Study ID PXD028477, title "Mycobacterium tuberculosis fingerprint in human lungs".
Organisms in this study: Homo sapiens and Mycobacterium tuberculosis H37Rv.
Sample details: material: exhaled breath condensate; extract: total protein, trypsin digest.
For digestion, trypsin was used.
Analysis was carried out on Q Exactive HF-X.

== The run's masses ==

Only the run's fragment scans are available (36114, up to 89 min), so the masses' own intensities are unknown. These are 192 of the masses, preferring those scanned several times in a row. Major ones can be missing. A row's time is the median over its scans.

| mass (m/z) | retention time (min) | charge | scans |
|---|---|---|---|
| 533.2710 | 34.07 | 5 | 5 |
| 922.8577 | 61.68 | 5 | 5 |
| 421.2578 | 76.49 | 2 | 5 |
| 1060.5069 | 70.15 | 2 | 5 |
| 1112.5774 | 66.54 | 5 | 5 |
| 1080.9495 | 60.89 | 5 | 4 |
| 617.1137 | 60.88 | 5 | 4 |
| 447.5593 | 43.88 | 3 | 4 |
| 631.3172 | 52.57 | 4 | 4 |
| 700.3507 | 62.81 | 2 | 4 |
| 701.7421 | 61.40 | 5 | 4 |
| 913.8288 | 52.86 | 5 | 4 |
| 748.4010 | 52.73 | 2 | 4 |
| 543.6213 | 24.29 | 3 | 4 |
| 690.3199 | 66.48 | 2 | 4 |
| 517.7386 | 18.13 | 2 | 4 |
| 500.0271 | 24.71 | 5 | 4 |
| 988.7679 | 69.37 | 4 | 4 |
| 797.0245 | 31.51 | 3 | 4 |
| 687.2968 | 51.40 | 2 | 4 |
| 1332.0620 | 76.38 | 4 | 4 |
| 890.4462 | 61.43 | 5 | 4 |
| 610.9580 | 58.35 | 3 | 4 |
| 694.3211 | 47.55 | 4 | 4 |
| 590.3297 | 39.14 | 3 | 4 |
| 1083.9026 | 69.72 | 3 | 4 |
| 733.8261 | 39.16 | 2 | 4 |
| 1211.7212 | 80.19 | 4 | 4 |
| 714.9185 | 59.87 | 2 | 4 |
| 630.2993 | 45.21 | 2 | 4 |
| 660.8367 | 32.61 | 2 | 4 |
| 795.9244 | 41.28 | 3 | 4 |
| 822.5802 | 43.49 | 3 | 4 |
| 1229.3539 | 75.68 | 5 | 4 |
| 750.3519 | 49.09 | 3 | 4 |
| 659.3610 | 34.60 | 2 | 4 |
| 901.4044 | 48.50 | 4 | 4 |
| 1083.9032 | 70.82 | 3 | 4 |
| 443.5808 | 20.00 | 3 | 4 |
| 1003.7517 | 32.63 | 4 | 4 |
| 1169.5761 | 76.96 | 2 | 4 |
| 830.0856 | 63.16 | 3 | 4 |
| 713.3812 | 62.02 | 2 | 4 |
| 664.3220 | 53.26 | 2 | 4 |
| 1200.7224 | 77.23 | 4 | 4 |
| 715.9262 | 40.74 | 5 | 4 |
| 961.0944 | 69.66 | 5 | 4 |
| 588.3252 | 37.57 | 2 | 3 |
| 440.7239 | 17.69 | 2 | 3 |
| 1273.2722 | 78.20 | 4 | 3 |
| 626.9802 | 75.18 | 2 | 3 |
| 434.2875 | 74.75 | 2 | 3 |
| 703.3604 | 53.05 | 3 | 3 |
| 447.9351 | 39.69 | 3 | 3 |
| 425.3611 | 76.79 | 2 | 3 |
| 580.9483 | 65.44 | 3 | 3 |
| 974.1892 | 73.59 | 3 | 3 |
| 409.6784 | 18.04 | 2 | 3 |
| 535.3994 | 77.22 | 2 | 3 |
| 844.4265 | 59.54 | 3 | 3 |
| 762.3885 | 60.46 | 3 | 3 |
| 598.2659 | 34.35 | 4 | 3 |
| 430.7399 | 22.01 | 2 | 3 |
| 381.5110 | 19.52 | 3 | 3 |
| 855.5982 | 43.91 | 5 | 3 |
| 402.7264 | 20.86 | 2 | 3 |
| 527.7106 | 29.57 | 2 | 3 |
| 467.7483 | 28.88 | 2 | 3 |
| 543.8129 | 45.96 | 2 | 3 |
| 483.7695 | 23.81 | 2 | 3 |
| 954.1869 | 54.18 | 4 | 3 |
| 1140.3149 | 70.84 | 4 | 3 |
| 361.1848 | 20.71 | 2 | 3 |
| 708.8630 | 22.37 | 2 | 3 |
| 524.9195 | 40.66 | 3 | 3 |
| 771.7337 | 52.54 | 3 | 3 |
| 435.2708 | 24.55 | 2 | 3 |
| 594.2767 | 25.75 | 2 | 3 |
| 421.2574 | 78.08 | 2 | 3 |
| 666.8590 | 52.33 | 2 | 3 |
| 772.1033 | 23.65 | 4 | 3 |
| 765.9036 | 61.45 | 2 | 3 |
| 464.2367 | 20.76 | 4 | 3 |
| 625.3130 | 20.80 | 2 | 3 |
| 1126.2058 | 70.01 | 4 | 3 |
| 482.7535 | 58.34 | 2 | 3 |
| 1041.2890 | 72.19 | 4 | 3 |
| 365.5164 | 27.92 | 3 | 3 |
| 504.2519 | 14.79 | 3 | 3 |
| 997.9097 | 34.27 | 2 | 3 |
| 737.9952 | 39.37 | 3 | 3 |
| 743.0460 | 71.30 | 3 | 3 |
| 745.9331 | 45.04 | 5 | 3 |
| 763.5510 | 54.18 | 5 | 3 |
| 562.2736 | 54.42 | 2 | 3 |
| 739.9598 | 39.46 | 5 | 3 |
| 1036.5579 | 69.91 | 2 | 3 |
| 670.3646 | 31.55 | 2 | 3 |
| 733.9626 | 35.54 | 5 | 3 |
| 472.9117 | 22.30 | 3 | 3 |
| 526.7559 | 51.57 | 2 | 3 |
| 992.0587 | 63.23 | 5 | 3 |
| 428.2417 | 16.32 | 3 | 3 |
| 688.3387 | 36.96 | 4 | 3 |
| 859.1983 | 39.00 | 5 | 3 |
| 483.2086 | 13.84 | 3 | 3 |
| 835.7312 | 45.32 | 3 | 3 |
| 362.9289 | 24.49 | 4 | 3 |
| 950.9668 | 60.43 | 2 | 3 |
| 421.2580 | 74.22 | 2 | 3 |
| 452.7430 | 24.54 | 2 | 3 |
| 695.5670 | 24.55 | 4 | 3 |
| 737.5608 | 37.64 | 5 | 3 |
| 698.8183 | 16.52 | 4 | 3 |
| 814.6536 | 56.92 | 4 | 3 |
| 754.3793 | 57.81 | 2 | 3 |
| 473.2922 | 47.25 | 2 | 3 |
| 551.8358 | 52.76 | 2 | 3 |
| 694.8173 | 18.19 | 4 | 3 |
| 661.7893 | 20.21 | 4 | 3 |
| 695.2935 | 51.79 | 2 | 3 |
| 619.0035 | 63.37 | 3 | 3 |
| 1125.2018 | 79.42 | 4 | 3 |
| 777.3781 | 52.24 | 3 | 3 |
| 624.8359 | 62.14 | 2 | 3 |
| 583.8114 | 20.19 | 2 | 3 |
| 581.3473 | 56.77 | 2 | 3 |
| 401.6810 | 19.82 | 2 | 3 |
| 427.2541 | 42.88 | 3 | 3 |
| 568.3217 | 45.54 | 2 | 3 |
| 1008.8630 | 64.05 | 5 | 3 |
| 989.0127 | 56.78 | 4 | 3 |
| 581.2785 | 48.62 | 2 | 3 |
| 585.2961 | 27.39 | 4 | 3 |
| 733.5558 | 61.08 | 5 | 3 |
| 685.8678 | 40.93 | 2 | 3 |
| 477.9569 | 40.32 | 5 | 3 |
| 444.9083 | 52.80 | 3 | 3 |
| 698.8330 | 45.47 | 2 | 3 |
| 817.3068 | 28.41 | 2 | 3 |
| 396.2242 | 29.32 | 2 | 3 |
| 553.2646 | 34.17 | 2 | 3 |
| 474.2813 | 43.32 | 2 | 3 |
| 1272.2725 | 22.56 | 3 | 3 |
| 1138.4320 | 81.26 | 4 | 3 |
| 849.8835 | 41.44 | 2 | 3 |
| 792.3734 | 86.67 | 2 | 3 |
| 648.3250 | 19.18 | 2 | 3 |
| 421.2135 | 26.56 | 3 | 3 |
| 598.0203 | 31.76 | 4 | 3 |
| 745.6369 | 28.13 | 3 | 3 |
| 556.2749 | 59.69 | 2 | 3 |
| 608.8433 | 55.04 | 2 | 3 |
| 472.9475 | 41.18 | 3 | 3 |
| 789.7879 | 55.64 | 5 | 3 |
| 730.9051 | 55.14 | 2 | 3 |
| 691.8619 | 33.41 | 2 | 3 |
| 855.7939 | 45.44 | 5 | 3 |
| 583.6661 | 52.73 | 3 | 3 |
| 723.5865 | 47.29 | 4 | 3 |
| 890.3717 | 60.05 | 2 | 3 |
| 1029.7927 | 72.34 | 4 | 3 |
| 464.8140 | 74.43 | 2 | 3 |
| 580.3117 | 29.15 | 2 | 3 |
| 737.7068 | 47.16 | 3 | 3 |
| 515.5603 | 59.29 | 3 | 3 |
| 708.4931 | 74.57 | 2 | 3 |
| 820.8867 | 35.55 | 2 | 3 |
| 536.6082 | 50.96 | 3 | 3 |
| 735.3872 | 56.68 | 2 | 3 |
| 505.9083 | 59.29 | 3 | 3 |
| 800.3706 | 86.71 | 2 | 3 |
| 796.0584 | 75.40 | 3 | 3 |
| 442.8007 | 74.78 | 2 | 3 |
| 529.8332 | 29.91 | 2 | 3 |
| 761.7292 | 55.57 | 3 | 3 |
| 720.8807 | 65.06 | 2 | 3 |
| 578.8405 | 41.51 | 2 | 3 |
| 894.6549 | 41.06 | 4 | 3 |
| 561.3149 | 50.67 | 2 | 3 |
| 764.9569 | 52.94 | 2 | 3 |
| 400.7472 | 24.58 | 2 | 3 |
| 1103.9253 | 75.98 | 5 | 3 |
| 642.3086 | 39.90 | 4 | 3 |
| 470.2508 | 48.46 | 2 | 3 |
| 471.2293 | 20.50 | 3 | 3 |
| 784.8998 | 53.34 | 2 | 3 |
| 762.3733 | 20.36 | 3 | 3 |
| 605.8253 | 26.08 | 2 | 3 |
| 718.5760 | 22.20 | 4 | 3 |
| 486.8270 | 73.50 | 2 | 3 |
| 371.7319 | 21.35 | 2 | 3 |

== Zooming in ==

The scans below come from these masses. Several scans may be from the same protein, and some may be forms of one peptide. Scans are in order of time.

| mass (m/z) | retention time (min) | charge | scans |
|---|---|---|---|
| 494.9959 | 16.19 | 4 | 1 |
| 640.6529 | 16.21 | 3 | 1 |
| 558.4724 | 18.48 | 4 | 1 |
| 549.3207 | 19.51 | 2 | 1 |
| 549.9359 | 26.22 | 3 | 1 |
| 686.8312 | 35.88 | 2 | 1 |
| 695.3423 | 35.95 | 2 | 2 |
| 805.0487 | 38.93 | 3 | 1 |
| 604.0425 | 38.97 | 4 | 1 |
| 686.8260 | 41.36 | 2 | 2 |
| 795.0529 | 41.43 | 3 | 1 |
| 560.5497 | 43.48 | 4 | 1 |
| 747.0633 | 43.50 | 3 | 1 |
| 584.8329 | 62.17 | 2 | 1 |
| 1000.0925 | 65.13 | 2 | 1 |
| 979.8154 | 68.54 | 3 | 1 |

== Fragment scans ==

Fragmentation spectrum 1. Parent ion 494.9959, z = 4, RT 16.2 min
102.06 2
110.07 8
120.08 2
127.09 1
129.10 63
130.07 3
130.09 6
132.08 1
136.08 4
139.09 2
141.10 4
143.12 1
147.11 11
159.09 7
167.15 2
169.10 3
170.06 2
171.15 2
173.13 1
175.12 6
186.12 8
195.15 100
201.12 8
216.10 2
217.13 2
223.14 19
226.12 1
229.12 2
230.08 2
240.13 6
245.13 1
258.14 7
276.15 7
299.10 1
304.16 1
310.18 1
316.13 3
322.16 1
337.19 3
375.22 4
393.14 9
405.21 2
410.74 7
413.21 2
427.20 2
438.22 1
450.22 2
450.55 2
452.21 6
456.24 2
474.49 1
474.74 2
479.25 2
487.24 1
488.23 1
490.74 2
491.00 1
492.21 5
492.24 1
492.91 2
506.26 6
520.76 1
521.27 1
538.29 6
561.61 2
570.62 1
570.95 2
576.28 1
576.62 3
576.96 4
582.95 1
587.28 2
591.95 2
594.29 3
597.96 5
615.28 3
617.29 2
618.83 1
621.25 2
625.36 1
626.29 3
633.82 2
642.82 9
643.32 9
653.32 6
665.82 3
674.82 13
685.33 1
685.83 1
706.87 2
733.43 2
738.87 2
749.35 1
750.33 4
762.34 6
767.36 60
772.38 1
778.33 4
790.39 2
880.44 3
Ion assignments: E immonium = 102.06; H immonium = 110.07; F immonium = 120.08; W immonium = 159.09; b2-NH3 = 169.10; y1 = 175.12; b2 = 186.12; y2 = 304.16; y5++ = 322.16; y3 = 405.21; y10+++ = 450.22; y10+++ 13C = 450.55; y7-CH4SO++ = 456.24; y7++ = 488.23; prec-NH3++++ = 490.74; prec-NH3++++ 13C = 491.00; y11+++ = 492.91; y4 = 506.26; y9-CH4SO++ = 594.29; y13+++ = 597.96; y9-H2O++ = 617.29; y9++ = 626.29; y10-CH4SO++ = 642.82; y5 = 643.32; y10-H2O++ = 665.82; y10++ = 674.82; y11-CH4SO++ = 706.87; y11++ = 738.87
Candidate: GKWEKPFEM(+15.99)K(+57.02)HTTER (85%)

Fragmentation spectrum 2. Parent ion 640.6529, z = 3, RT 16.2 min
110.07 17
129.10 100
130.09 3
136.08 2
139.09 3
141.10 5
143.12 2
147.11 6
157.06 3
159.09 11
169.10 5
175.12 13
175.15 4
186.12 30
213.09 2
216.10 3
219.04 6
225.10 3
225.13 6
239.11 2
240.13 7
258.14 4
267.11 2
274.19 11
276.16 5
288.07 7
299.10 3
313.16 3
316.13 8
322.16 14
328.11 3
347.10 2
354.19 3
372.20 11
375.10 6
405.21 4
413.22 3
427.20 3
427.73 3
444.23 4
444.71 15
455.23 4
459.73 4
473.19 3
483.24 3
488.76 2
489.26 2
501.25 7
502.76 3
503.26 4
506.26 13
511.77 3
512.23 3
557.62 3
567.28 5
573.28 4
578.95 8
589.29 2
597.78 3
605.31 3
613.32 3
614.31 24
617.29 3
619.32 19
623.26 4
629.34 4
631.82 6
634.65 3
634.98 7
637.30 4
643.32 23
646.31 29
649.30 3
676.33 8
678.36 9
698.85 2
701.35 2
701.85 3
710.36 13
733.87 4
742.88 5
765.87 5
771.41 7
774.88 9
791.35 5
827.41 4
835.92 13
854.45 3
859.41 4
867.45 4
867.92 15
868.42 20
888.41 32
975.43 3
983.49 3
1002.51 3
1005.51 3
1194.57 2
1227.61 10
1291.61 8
Relative to scan 1, the neutral mass is about 57.02 Da lighter. Shared peaks include that scan's b2, y1, y3, y4, y5 and y5++. Shifted by that mass, divided by the ion's charge: scan 1's y7++ to 459.73, y9++ to 597.78, y10++ to 646.31, y11++ to 710.36, y13+++ to 578.95.
Ion assignments: H immonium = 110.07; W immonium = 159.09; b2-NH3 = 169.10; y1 = 175.12; b2 = 186.12; y5-H2O++ = 313.16; y5++ = 322.16; b3-H2O = 354.19; b3 = 372.20; y3 = 405.21; y7-CH4SO++ = 427.73; internal KWE = 444.23; y7++ = 459.73; b4-H2O = 483.24; b4 = 501.25; y4 = 506.26; y13+++ = 578.95; y9++ = 597.78; y10-CH4SO++ = 614.31; prec-CH4SO+++ = 619.32; b5 = 629.34; prec-H2O+++ = 634.65; prec-NH3+++ = 634.98; y10-H2O++ = 637.30; y5 = 643.32; y10++ = 646.31; internal PFEM(+15.99)K = 649.30; y11-CH4SO++ = 678.36; b11-H2O++ = 698.85; y11-H2O++ = 701.35; y11-NH3++ = 701.85; y11++ = 710.36; y12-CH4SO++ = 742.88; y12-H2O++ = 765.87; y6 = 771.41; y12++ = 774.88; y13-CH4SO++ = 835.92; y7-CH4SO = 854.45; y13-NH3++ = 859.41; y13++ = 867.92; y13++ 13C = 868.42; y8-CH4SO = 983.49; b8 = 1002.51; y9 = 1194.57; y10-CH4SO = 1227.61; y10 = 1291.61
Candidate: GKWEKPFEM(+15.99)KHTTER (99%)

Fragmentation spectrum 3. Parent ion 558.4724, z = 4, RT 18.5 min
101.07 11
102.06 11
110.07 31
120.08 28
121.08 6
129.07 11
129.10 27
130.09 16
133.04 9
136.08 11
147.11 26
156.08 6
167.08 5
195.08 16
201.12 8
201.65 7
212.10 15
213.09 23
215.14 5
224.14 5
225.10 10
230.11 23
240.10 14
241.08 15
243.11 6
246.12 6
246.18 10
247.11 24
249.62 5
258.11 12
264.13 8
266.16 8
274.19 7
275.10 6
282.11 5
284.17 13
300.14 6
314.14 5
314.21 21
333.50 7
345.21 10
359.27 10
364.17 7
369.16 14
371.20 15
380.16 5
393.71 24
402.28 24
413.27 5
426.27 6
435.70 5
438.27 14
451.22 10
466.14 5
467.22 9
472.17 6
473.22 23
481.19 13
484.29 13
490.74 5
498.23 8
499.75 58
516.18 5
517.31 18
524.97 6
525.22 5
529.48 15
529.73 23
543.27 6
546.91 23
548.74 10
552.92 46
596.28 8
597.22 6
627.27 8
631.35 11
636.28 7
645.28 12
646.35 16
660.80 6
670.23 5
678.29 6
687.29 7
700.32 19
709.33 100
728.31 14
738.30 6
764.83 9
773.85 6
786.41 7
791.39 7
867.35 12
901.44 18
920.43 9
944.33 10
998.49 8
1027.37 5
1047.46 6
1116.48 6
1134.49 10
Ion assignments: no assignments
Candidate: none found

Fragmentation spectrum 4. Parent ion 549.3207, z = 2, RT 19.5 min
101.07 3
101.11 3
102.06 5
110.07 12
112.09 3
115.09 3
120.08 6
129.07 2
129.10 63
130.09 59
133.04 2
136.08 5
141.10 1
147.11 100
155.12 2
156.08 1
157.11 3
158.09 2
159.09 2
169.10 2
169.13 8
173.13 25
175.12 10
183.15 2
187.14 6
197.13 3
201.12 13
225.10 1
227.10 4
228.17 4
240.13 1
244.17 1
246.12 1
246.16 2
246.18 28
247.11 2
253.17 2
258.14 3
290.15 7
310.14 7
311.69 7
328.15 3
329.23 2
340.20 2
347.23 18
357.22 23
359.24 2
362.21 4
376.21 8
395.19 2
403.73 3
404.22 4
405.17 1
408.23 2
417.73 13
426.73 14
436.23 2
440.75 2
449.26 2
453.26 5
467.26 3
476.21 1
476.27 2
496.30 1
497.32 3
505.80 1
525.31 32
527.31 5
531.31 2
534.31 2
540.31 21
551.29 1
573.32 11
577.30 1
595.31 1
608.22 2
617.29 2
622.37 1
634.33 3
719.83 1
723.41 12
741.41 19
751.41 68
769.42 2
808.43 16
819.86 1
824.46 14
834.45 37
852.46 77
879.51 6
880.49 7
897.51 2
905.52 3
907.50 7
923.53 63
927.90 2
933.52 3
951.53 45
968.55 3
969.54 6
Ion assignments: K immonium = 101.11; E immonium = 102.06; R-NH3 immonium = 112.09; y1-H2O = 129.10; y1-NH3 = 130.09; internal PA-CO = 141.10; y1 = 147.11; internal PA = 169.10; a2 = 173.13; b2 = 201.12; internal PE = 227.10; y2-H2O = 228.17; y2 = 246.18; internal PET-H2O = 310.14; b6++ = 311.69; internal PET = 328.15; a3 = 329.23; b3-NH3 = 340.20; y3 = 347.23; b3 = 357.22; b7++ = 376.21; internal PAPE = 395.19; b8-H2O++ = 417.73; b8++ = 426.73; y8-NH3++ = 440.75; y8++ = 449.26; b9-H2O++ = 467.26; y4 = 476.27; a5 = 497.32; y9++ = 505.80; b5 = 525.31; prec-H2O++ = 540.31; y5 = 573.32; internal PAPETV = 595.31; b6 = 622.37; a7 = 723.41; y7 = 741.41; b7 = 751.41; a8 = 824.46; b8-H2O = 834.45; b8 = 852.46; y8-H2O = 879.51; y8-NH3 = 880.49; y8 = 897.51; a9 = 923.53; b9-H2O = 933.52; b9 = 951.53
Candidate: SIRPAPETVK (99%)

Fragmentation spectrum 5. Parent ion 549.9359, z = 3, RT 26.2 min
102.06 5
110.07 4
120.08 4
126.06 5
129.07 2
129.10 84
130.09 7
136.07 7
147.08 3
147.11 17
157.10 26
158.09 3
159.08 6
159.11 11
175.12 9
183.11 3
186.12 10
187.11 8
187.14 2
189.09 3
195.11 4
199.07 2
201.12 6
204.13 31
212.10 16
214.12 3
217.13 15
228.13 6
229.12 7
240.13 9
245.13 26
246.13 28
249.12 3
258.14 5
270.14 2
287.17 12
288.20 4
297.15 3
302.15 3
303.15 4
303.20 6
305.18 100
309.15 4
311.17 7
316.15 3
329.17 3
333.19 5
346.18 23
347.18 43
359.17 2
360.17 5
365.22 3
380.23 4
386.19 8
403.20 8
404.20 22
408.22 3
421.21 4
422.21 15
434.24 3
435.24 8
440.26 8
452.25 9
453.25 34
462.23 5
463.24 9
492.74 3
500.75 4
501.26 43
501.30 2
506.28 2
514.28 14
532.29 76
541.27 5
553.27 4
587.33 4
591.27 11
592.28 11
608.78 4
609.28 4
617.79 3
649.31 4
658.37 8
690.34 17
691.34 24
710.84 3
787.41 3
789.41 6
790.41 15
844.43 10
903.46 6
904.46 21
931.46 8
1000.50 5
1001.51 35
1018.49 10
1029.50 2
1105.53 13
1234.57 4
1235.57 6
Ion assignments: E immonium = 102.06; H immonium = 110.07; F immonium = 120.08; a2 = 129.10; y1-NH3 = 130.09; y1 = 147.11; b2 = 157.10; y2-H2O = 186.12; y2-NH3 = 187.11; y2 = 204.13; b3 = 228.13; internal VAS-H2O = 240.13; internal VAS = 258.14; b4-H2O = 297.15; y3 = 303.20; internal SVE = 316.15; y4 = 440.26; y11++ = 553.27; y5 = 587.33; y12-H2O++ = 608.78; y12-H2O++ 13C = 609.28; y12++ = 617.79; y6 = 658.37; y14++ = 710.84; y7 = 787.41; y8 = 844.43; y9 = 931.46; y10 = 1018.49; y11 = 1105.53; y12 = 1234.57; y12 13C = 1235.57
Candidate: GVASVESSSGEAFHVGK (99%)

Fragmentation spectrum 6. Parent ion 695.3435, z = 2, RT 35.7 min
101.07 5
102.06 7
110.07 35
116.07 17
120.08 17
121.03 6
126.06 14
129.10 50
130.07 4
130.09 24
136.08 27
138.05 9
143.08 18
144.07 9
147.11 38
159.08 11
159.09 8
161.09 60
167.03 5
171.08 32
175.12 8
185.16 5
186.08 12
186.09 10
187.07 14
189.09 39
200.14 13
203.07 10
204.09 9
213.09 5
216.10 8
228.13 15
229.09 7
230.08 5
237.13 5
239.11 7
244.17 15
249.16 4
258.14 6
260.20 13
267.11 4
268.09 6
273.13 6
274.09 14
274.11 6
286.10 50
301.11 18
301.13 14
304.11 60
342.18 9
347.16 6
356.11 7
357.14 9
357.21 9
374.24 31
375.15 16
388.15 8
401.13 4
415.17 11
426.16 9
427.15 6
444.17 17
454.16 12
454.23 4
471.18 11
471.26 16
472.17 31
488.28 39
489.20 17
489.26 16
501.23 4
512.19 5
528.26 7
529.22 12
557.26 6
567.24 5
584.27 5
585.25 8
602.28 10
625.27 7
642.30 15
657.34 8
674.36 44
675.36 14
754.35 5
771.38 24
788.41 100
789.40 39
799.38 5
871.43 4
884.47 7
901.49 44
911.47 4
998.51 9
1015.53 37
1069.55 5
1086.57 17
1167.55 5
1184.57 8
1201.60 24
Ion assignments: y1-H2O = 129.10; y1-NH3 = 130.09; y1 = 147.11; internal DA-CO = 159.08; W immonium = 159.09; a2 = 161.09; b2-H2O = 171.08; internal AN = 186.09; internal DA = 187.07; b2 = 189.09; internal NI-CO = 200.14; internal SD = 203.07; internal NI = 228.13; internal NN = 229.09; y2 = 260.20; internal NW-CO = 273.13; internal SDA = 274.11; b3-H2O = 286.10; internal DAN = 301.11; internal NW = 301.13; b3 = 304.11; internal NIN = 342.18; a4 = 347.16; b4-H2O = 357.14; y3-NH3 = 357.21; y3 = 374.24; b4 = 375.15; internal SDAN = 388.15; internal NWN = 415.17; b5-H2O = 471.18; y4-NH3 = 471.26; b5-NH3 = 472.17; y4 = 488.28; b5 = 489.20; internal NINW = 528.26; internal NWNN = 529.22; b6-H2O = 584.27; b6-NH3 = 585.25; b6 = 602.28; y5-NH3 = 657.34; y5 = 674.36; y6-NH3 = 771.38; y6 = 788.41; y7-NH3 = 884.47; y7 = 901.49; y8-NH3 = 998.51; y8 = 1015.53; y9-NH3 = 1069.55; y9 = 1086.57; y10-NH3 = 1184.57; y10 = 1201.60
Candidate: TSDANINWNNLK (99%)

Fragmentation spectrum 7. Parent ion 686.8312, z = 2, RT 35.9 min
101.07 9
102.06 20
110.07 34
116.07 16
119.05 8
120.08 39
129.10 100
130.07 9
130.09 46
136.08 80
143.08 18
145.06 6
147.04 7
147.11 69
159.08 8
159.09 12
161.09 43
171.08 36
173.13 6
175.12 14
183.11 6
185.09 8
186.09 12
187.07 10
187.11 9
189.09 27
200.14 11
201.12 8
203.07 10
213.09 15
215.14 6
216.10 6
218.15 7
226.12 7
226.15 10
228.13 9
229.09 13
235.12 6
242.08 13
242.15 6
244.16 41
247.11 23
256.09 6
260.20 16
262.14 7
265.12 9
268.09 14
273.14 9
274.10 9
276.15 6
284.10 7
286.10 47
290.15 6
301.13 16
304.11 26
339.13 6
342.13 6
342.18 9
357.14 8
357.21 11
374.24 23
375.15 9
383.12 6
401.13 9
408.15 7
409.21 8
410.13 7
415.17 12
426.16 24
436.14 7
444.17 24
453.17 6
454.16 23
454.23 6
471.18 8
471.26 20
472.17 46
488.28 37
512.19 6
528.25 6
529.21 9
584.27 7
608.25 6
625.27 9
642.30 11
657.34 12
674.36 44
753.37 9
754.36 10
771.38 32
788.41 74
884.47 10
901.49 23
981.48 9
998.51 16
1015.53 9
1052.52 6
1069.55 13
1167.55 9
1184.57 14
Ion assignments: no assignments
Candidate: unidentified

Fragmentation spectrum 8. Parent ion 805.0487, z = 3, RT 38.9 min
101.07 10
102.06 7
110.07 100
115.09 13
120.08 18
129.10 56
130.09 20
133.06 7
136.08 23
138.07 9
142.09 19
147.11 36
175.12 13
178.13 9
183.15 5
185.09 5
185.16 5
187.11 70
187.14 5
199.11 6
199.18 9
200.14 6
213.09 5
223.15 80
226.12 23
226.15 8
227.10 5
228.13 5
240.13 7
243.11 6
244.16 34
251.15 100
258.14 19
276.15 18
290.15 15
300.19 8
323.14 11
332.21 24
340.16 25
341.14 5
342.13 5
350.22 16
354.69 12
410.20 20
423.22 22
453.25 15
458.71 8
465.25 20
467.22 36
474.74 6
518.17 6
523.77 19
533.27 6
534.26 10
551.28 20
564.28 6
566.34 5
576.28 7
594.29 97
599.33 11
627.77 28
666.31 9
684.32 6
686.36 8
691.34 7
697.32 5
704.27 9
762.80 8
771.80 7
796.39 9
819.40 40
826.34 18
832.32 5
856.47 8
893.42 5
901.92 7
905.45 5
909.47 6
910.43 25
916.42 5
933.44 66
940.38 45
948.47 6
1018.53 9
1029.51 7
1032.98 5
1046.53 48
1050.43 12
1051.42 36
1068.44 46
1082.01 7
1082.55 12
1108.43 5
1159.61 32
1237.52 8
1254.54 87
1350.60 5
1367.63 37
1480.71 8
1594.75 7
Ion assignments: Q immonium = 101.07; E immonium = 102.06; H immonium = 110.07; F immonium = 120.08; y1-H2O = 129.10; y1-NH3 = 130.09; y1 = 147.11; internal EP-CO = 199.11; internal NL-CO = 200.14; a2 = 223.15; internal PQ = 226.12; internal EP = 227.10; internal NL = 228.13; internal QN = 243.11; b2 = 251.15; y2-H2O = 258.14; y2 = 276.15; internal IK(+58.01) = 300.19; b3-H2O = 332.21; internal PQN = 340.16; internal DEP = 342.13; b3 = 350.22; b7++ = 410.20; y3 = 423.22; internal PQNL = 453.25; b8-NH3++ = 458.71; b4 = 465.25; b8++ = 467.22; internal QNC(+57.02)D = 518.17; b9++ = 523.77; y4-H2O = 533.27; y4-NH3 = 534.26; y4 = 551.28; b5-H2O = 576.28; b5 = 594.29; y9++ = 627.77; y5 = 666.31; y10++ = 684.32; b6 = 691.34; b7 = 819.40; y6 = 826.34; y14-NH3++ = 901.92; a8 = 905.45; y14++ = 910.43; b8-NH3 = 916.42; b8 = 933.44; y7 = 940.38; a9 = 1018.53; b9-NH3 = 1029.51; b9 = 1046.53; y8-H2O = 1050.43; y8-NH3 = 1051.42; y8 = 1068.44; y17++ = 1082.01; b10 = 1159.61; y9-NH3 = 1237.52; y9 = 1254.54; y10-NH3 = 1350.60; y10 = 1367.63; y11 = 1480.71; y12 = 1594.75
Candidate: HLVDEPQNLIK(+58.01)QNC(+57.02)DQFEK (75%)

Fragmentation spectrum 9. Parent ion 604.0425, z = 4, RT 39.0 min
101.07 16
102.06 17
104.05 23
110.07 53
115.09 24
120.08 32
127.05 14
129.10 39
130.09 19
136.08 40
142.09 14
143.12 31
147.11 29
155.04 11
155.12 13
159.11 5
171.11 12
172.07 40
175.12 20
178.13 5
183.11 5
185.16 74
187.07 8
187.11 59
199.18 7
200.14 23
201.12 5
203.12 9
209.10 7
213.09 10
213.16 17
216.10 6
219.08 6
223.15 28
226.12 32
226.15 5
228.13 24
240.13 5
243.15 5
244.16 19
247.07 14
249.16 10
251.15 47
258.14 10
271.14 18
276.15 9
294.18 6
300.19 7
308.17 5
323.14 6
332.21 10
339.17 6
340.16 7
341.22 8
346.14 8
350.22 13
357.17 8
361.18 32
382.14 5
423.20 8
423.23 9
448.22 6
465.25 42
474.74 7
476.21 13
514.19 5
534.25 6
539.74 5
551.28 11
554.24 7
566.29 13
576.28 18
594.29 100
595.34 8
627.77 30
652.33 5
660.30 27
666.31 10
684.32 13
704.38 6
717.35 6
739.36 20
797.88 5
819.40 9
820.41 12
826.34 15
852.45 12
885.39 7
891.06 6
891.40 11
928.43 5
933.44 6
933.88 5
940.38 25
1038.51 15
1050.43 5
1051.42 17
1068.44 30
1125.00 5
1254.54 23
Ion assignments: Q immonium = 101.07; E immonium = 102.06; H immonium = 110.07; F immonium = 120.08; y1-H2O = 129.10; y1-NH3 = 130.09; y1 = 147.11; a2 = 223.15; b2 = 251.15; y2-H2O = 258.14; y2 = 276.15; b3-H2O = 332.21; internal PQN = 340.16; internal NLI = 341.22; b3 = 350.22; y3 = 423.23; b4 = 465.25; y4-NH3 = 534.25; y4 = 551.28; a5 = 566.29; b5-H2O = 576.28; b5 = 594.29; y9++ = 627.77; y5 = 666.31; y10++ = 684.32; y12++ = 797.88; b7 = 819.40; y6 = 826.34; b8 = 933.44; y7 = 940.38; y8-H2O = 1050.43; y8-NH3 = 1051.42; y8 = 1068.44; y9 = 1254.54
Candidate: HLVDEPQNLIK(+58.01)QNC(+57.02)DQFEK (75%)

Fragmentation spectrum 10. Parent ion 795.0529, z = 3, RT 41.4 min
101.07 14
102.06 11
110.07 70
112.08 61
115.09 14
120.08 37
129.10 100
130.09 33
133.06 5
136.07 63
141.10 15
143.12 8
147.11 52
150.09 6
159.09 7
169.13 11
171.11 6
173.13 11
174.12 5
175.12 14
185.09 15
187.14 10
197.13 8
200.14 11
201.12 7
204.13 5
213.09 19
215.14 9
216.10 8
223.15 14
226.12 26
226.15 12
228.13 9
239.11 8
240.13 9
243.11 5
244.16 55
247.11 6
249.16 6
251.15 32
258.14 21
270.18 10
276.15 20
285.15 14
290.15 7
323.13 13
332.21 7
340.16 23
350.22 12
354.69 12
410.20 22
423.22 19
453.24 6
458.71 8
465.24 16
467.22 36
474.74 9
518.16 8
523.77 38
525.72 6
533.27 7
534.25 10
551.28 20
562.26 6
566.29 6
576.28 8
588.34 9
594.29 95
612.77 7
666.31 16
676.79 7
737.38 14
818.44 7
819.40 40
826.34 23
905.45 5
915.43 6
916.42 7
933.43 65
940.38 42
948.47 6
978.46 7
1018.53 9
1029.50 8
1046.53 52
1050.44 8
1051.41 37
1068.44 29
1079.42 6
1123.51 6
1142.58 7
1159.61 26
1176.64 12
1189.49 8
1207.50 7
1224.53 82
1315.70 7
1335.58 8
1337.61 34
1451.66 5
Ion assignments: Q immonium = 101.07; E immonium = 102.06; H immonium = 110.07; F immonium = 120.08; y1-H2O = 129.10; y1-NH3 = 130.09; y1 = 147.11; internal NL-CO = 200.14; a2 = 223.15; internal PQ = 226.12; internal NL = 228.13; internal QN = 243.11; b2 = 251.15; y2-H2O = 258.14; internal IK(+27.99) = 270.18; y2 = 276.15; internal K(+27.99)Q = 285.15; b3-H2O = 332.21; internal PQN = 340.16; b3 = 350.22; b7++ = 410.20; y3 = 423.22; internal PQNL = 453.24; b8-NH3++ = 458.71; b4 = 465.24; b8++ = 467.22; internal QNC(+57.02)D = 518.16; b9++ = 523.77; y8-H2O++ = 525.72; y4-H2O = 533.27; y4-NH3 = 534.25; y4 = 551.28; a5 = 566.29; b5-H2O = 576.28; b5 = 594.29; y9++ = 612.77; y5 = 666.31; b7 = 819.40; y6 = 826.34; b8-H2O = 915.43; b8-NH3 = 916.42; y7 = 940.38; a9 = 1018.53; b9-NH3 = 1029.50; b9 = 1046.53; y8-H2O = 1050.44; y8-NH3 = 1051.41; y8 = 1068.44; b10-NH3 = 1142.58; b10 = 1159.61; y9-NH3 = 1207.50; y9 = 1224.53; b11 = 1315.70; y10 = 1337.61
Candidate: HLVDEPQNLIK(+27.99)QNC(+57.02)DQFEK (90%)

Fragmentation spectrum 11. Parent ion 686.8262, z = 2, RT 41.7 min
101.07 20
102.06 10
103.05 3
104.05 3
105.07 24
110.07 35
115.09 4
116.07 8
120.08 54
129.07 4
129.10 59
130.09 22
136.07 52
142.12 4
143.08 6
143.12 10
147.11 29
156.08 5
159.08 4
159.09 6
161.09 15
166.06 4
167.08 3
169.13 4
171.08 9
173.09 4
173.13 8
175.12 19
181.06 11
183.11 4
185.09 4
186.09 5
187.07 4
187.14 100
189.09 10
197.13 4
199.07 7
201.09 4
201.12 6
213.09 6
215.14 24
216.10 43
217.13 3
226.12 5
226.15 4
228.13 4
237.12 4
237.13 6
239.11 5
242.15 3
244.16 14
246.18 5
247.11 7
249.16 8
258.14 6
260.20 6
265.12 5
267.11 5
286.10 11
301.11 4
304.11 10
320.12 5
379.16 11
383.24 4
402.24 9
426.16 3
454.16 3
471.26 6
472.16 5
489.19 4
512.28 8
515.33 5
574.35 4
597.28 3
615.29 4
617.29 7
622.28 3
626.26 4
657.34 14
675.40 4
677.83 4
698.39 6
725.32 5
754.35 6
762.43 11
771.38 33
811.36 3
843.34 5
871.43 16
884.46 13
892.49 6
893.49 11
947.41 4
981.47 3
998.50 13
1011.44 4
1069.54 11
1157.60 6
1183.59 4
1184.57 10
Ion assignments: y1-H2O = 129.10; y1-NH3 = 130.09; y1 = 147.11; W immonium = 159.09; a2 = 161.09; b2-H2O = 171.08; b2 = 189.09; y2 = 260.20; b3-H2O = 286.10; internal DAN = 301.11; b3 = 304.11; y4 = 471.26; b5-NH3 = 472.16; b5 = 489.19; y5 = 657.34; prec-H2O++ = 677.83; y6-NH3 = 754.35; y6 = 771.38; y7 = 884.46; y8 = 998.50; y9 = 1069.54; y10 = 1184.57
Candidate: TSDANINWN(-17.03)NLK (35%); TSDANINWNN(-17.03)LK (35%)

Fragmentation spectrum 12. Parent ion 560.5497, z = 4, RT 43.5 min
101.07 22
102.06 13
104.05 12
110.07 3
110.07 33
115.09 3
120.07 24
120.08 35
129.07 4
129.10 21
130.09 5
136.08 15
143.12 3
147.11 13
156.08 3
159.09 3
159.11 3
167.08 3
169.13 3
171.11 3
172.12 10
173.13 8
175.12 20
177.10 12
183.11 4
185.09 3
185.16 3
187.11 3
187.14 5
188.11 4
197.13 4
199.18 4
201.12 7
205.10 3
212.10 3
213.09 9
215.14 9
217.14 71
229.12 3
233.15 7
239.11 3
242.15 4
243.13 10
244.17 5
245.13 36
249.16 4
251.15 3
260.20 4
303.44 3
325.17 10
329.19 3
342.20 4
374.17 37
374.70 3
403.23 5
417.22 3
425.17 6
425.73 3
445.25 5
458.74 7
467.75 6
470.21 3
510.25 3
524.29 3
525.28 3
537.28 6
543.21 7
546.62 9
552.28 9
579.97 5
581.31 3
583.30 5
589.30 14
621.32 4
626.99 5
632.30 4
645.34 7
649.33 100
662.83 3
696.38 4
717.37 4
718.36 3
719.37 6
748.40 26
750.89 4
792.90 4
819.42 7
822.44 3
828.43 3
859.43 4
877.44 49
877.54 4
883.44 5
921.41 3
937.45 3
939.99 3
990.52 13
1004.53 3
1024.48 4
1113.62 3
Ion assignments: Q immonium = 101.07; y1-H2O = 102.06; H immonium = 110.07; y1 = 120.07; F immonium = 120.08; a2 = 177.10; b2 = 205.10; y2-H2O = 215.14; y2 = 233.15; b7++ = 417.22; b8-H2O++ = 458.74; b8++ = 467.75; b4 = 470.21; b9++ = 524.29; b14+++ = 546.62; b10++ = 581.31; b5 = 583.30; b15+++ = 589.30; b16+++ = 626.99; b11++ = 645.34; b6 = 696.38; internal PNHQLQ = 718.36; b13++ = 750.89; b14++ = 819.42; b15++ = 883.44; b16++ = 939.99
Candidate: GFQHLLHTLNQPNHQLQLT (99%)

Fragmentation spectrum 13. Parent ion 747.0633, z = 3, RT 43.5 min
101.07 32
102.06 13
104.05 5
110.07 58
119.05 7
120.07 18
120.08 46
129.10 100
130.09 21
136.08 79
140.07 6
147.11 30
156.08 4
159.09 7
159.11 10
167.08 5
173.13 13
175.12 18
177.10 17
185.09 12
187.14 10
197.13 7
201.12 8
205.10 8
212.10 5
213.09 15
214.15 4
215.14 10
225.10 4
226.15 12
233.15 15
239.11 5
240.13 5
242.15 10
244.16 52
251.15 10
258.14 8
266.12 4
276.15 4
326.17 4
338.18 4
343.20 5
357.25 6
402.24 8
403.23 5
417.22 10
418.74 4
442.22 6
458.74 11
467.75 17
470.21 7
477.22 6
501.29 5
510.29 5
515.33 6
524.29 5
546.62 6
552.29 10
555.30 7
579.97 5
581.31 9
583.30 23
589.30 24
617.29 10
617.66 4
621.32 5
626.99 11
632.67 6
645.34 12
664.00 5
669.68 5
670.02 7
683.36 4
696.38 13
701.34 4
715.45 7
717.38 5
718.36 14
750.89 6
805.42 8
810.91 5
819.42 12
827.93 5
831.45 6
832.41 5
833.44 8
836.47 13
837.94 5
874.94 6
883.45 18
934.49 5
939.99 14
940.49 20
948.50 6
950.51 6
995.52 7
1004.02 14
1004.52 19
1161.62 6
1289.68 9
The same neutral mass as scan 12, in a different charge state and at about the same time. Shared peaks include that scan's b10++, b11++, b13++, b14++, b15++, b16++, y1 and y2.
Ion assignments: Q immonium = 101.07; y1-H2O = 102.06; H immonium = 110.07; y1 = 120.07; F immonium = 120.08; a2 = 177.10; b2 = 205.10; y2-H2O = 215.14; y2 = 233.15; y3-H2O = 343.20; b7++ = 417.22; a4 = 442.22; b8-H2O++ = 458.74; b8++ = 467.75; b4 = 470.21; internal QPNH = 477.22; b9++ = 524.29; a5 = 555.30; b10++ = 581.31; b5 = 583.30; b11++ = 645.34; b6 = 696.38; internal PNHQLQ = 718.36; b13++ = 750.89; b14-NH3++ = 810.91; b14++ = 819.42; b7 = 833.44; b15-NH3++ = 874.94; b15++ = 883.45; b8 = 934.49; b16++ = 939.99; b16++ 13C = 940.49; y8 = 950.51; b17-NH3++ = 995.52; b17++ = 1004.02; b17++ 13C = 1004.52; b10 = 1161.62; b11 = 1289.68
Candidate: GFQHLLHTLNQPNHQLQLT (98%)

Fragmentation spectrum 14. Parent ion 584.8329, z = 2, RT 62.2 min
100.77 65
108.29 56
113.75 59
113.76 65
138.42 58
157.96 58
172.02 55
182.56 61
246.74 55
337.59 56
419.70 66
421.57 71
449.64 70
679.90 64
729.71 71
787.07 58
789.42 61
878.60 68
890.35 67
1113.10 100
Ion assignments: no assignments
Candidate: none found

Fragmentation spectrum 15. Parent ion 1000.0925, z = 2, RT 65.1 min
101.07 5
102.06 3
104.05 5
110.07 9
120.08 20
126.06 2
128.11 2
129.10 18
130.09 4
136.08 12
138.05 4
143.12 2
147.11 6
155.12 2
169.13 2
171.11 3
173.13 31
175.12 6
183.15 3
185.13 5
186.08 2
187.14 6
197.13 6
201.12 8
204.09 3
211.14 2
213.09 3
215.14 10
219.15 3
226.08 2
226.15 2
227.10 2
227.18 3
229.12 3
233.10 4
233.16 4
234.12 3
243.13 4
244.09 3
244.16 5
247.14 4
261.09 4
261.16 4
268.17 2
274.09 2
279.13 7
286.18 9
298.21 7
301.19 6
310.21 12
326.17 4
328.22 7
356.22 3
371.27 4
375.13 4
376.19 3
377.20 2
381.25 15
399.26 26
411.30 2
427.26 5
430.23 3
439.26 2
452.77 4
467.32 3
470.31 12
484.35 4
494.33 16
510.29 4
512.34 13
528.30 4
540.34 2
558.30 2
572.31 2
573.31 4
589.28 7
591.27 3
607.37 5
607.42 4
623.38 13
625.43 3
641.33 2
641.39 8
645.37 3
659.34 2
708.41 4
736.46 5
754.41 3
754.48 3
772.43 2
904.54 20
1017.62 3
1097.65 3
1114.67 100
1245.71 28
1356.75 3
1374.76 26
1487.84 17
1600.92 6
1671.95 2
Ion assignments: E immonium = 102.06; M immonium = 104.05; H immonium = 110.07; internal VT-CO = 173.13; y1 = 175.12; internal PL-CO = 183.15; internal IA = 185.13; a2 = 187.14; b2-H2O = 197.13; internal VT = 201.12; internal PL = 211.14; b2 = 215.14; internal LL = 227.18; internal EM-CO = 233.10; internal LE = 243.13; internal EM = 261.09; internal TIA-H2O = 268.17; internal TIA = 286.18; internal IAL = 298.21; b3-H2O = 310.21; b3 = 328.22; internal LLE = 356.22; a4 = 371.27; b4-H2O = 381.25; b4 = 399.26; internal IALL = 411.30; internal ALLE = 427.26; y4 = 470.31; a5 = 484.35; b5-H2O = 494.33; b5 = 512.34; y5 = 607.37; b6-H2O = 607.42; b6 = 625.43; internal PLPVTH = 645.37; y6 = 708.41; b7-H2O = 736.46; y8 = 904.54; y9 = 1017.62; y10-NH3 = 1097.65; y10 = 1114.67; y11 = 1245.71; y12-H2O = 1356.75; y12 = 1374.76; y13 = 1487.84; y14 = 1600.92; y15 = 1671.95
Candidate: ITIALLEMPLPVTHPVVR (99%)

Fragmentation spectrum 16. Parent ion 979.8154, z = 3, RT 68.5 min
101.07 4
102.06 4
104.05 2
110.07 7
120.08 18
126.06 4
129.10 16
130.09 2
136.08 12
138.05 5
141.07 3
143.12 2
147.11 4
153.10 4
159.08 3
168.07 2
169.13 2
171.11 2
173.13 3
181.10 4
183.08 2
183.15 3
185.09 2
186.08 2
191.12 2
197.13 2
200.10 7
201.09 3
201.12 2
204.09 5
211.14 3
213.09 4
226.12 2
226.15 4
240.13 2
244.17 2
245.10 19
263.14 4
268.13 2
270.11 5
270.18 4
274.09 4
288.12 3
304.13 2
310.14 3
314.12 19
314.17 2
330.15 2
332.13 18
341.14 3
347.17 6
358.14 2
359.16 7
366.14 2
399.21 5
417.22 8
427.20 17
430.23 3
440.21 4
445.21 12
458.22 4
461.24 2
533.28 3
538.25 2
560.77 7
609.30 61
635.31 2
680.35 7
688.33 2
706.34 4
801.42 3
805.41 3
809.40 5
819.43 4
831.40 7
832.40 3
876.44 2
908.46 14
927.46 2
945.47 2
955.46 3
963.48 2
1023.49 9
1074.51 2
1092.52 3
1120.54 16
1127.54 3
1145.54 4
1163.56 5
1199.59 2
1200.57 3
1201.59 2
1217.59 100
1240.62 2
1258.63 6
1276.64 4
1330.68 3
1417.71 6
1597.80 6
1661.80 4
Ion assignments: E immonium = 102.06; M immonium = 104.05; F immonium = 120.08; b2-H2O = 141.07; internal AV-CO = 143.12; b2 = 159.08; internal AV = 171.11; internal SL-CO = 173.13; internal EA-H2O = 183.08; internal IP-CO = 183.15; internal PD-CO = 185.09; internal EA = 201.09; internal SL = 201.12; internal IP = 211.14; internal PD = 213.09; internal PM(+15.99) = 245.10; y2 = 263.14; b3-H2O = 270.11; b3 = 288.12; internal PPD = 310.14; internal PM(+15.99)S-H2O = 314.12; internal LEA = 314.17; internal PM(+15.99)S = 332.13; b4-H2O = 341.14; b4 = 359.16; a5 = 430.23; b5-H2O = 440.21; internal IPM(+15.99)S = 445.21; b5 = 458.22; internal FLEA = 461.24; y4 = 533.28; internal PPDVE = 538.25; y9++ = 560.77; y10++ = 609.30; y5 = 680.35; y6 = 809.40; y14++ = 831.40; y7 = 908.46; b10-H2O = 945.47; b10 = 963.48; y8 = 1023.49; b11-H2O = 1074.51; b11 = 1092.52; y9 = 1120.54; b12-H2O = 1145.54; b12 = 1163.56; y10-H2O = 1199.59; y10-NH3 = 1200.57; y10 = 1217.59; b13-H2O = 1258.63; b13 = 1276.64; y11 = 1330.68; y12 = 1417.71; y14-CH4SO = 1597.80; y14 = 1661.80
Candidate: GTEAVGSTFLEAIPM(+15.99)SLPPDVEFNRPF (90%); GTEAVGSTFLEAIP(+15.99)MSLPPDVEFNRPF (5%)

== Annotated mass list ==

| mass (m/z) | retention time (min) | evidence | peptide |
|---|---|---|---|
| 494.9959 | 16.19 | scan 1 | GKWEKPFEM(+15.99)K(+57.02)HTTER |
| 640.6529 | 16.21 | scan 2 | GKWEKPFEM(+15.99)KHTTER |
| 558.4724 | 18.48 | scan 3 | unlabelled |
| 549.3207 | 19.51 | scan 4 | SIRPAPETVK |
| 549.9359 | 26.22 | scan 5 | GVASVESSSGEAFHVGK |
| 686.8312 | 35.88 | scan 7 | unlabelled |
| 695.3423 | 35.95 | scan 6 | TSDANINWNNLK |
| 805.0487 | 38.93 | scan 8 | HLVDEPQNLIK(+58.01)QNC(+57.02)DQFEK (uncertain) |
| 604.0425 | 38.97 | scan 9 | HLVDEPQNLIK(+58.01)QNC(+57.02)DQFEK (uncertain) |
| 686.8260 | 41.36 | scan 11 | TSDANINWN(-17.03)NLK (only a guess) |
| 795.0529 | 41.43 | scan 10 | HLVDEPQNLIK(+27.99)QNC(+57.02)DQFEK |
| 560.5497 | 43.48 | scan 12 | GFQHLLHTLNQPNHQLQLT |
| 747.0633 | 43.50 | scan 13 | GFQHLLHTLNQPNHQLQLT |
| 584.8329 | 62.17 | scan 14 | unlabelled |
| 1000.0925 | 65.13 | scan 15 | ITIALLEMPLPVTHPVVR |
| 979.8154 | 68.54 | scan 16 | GTEAVGSTFLEAIPM(+15.99)SLPPDVEFNRPF (site uncertain) |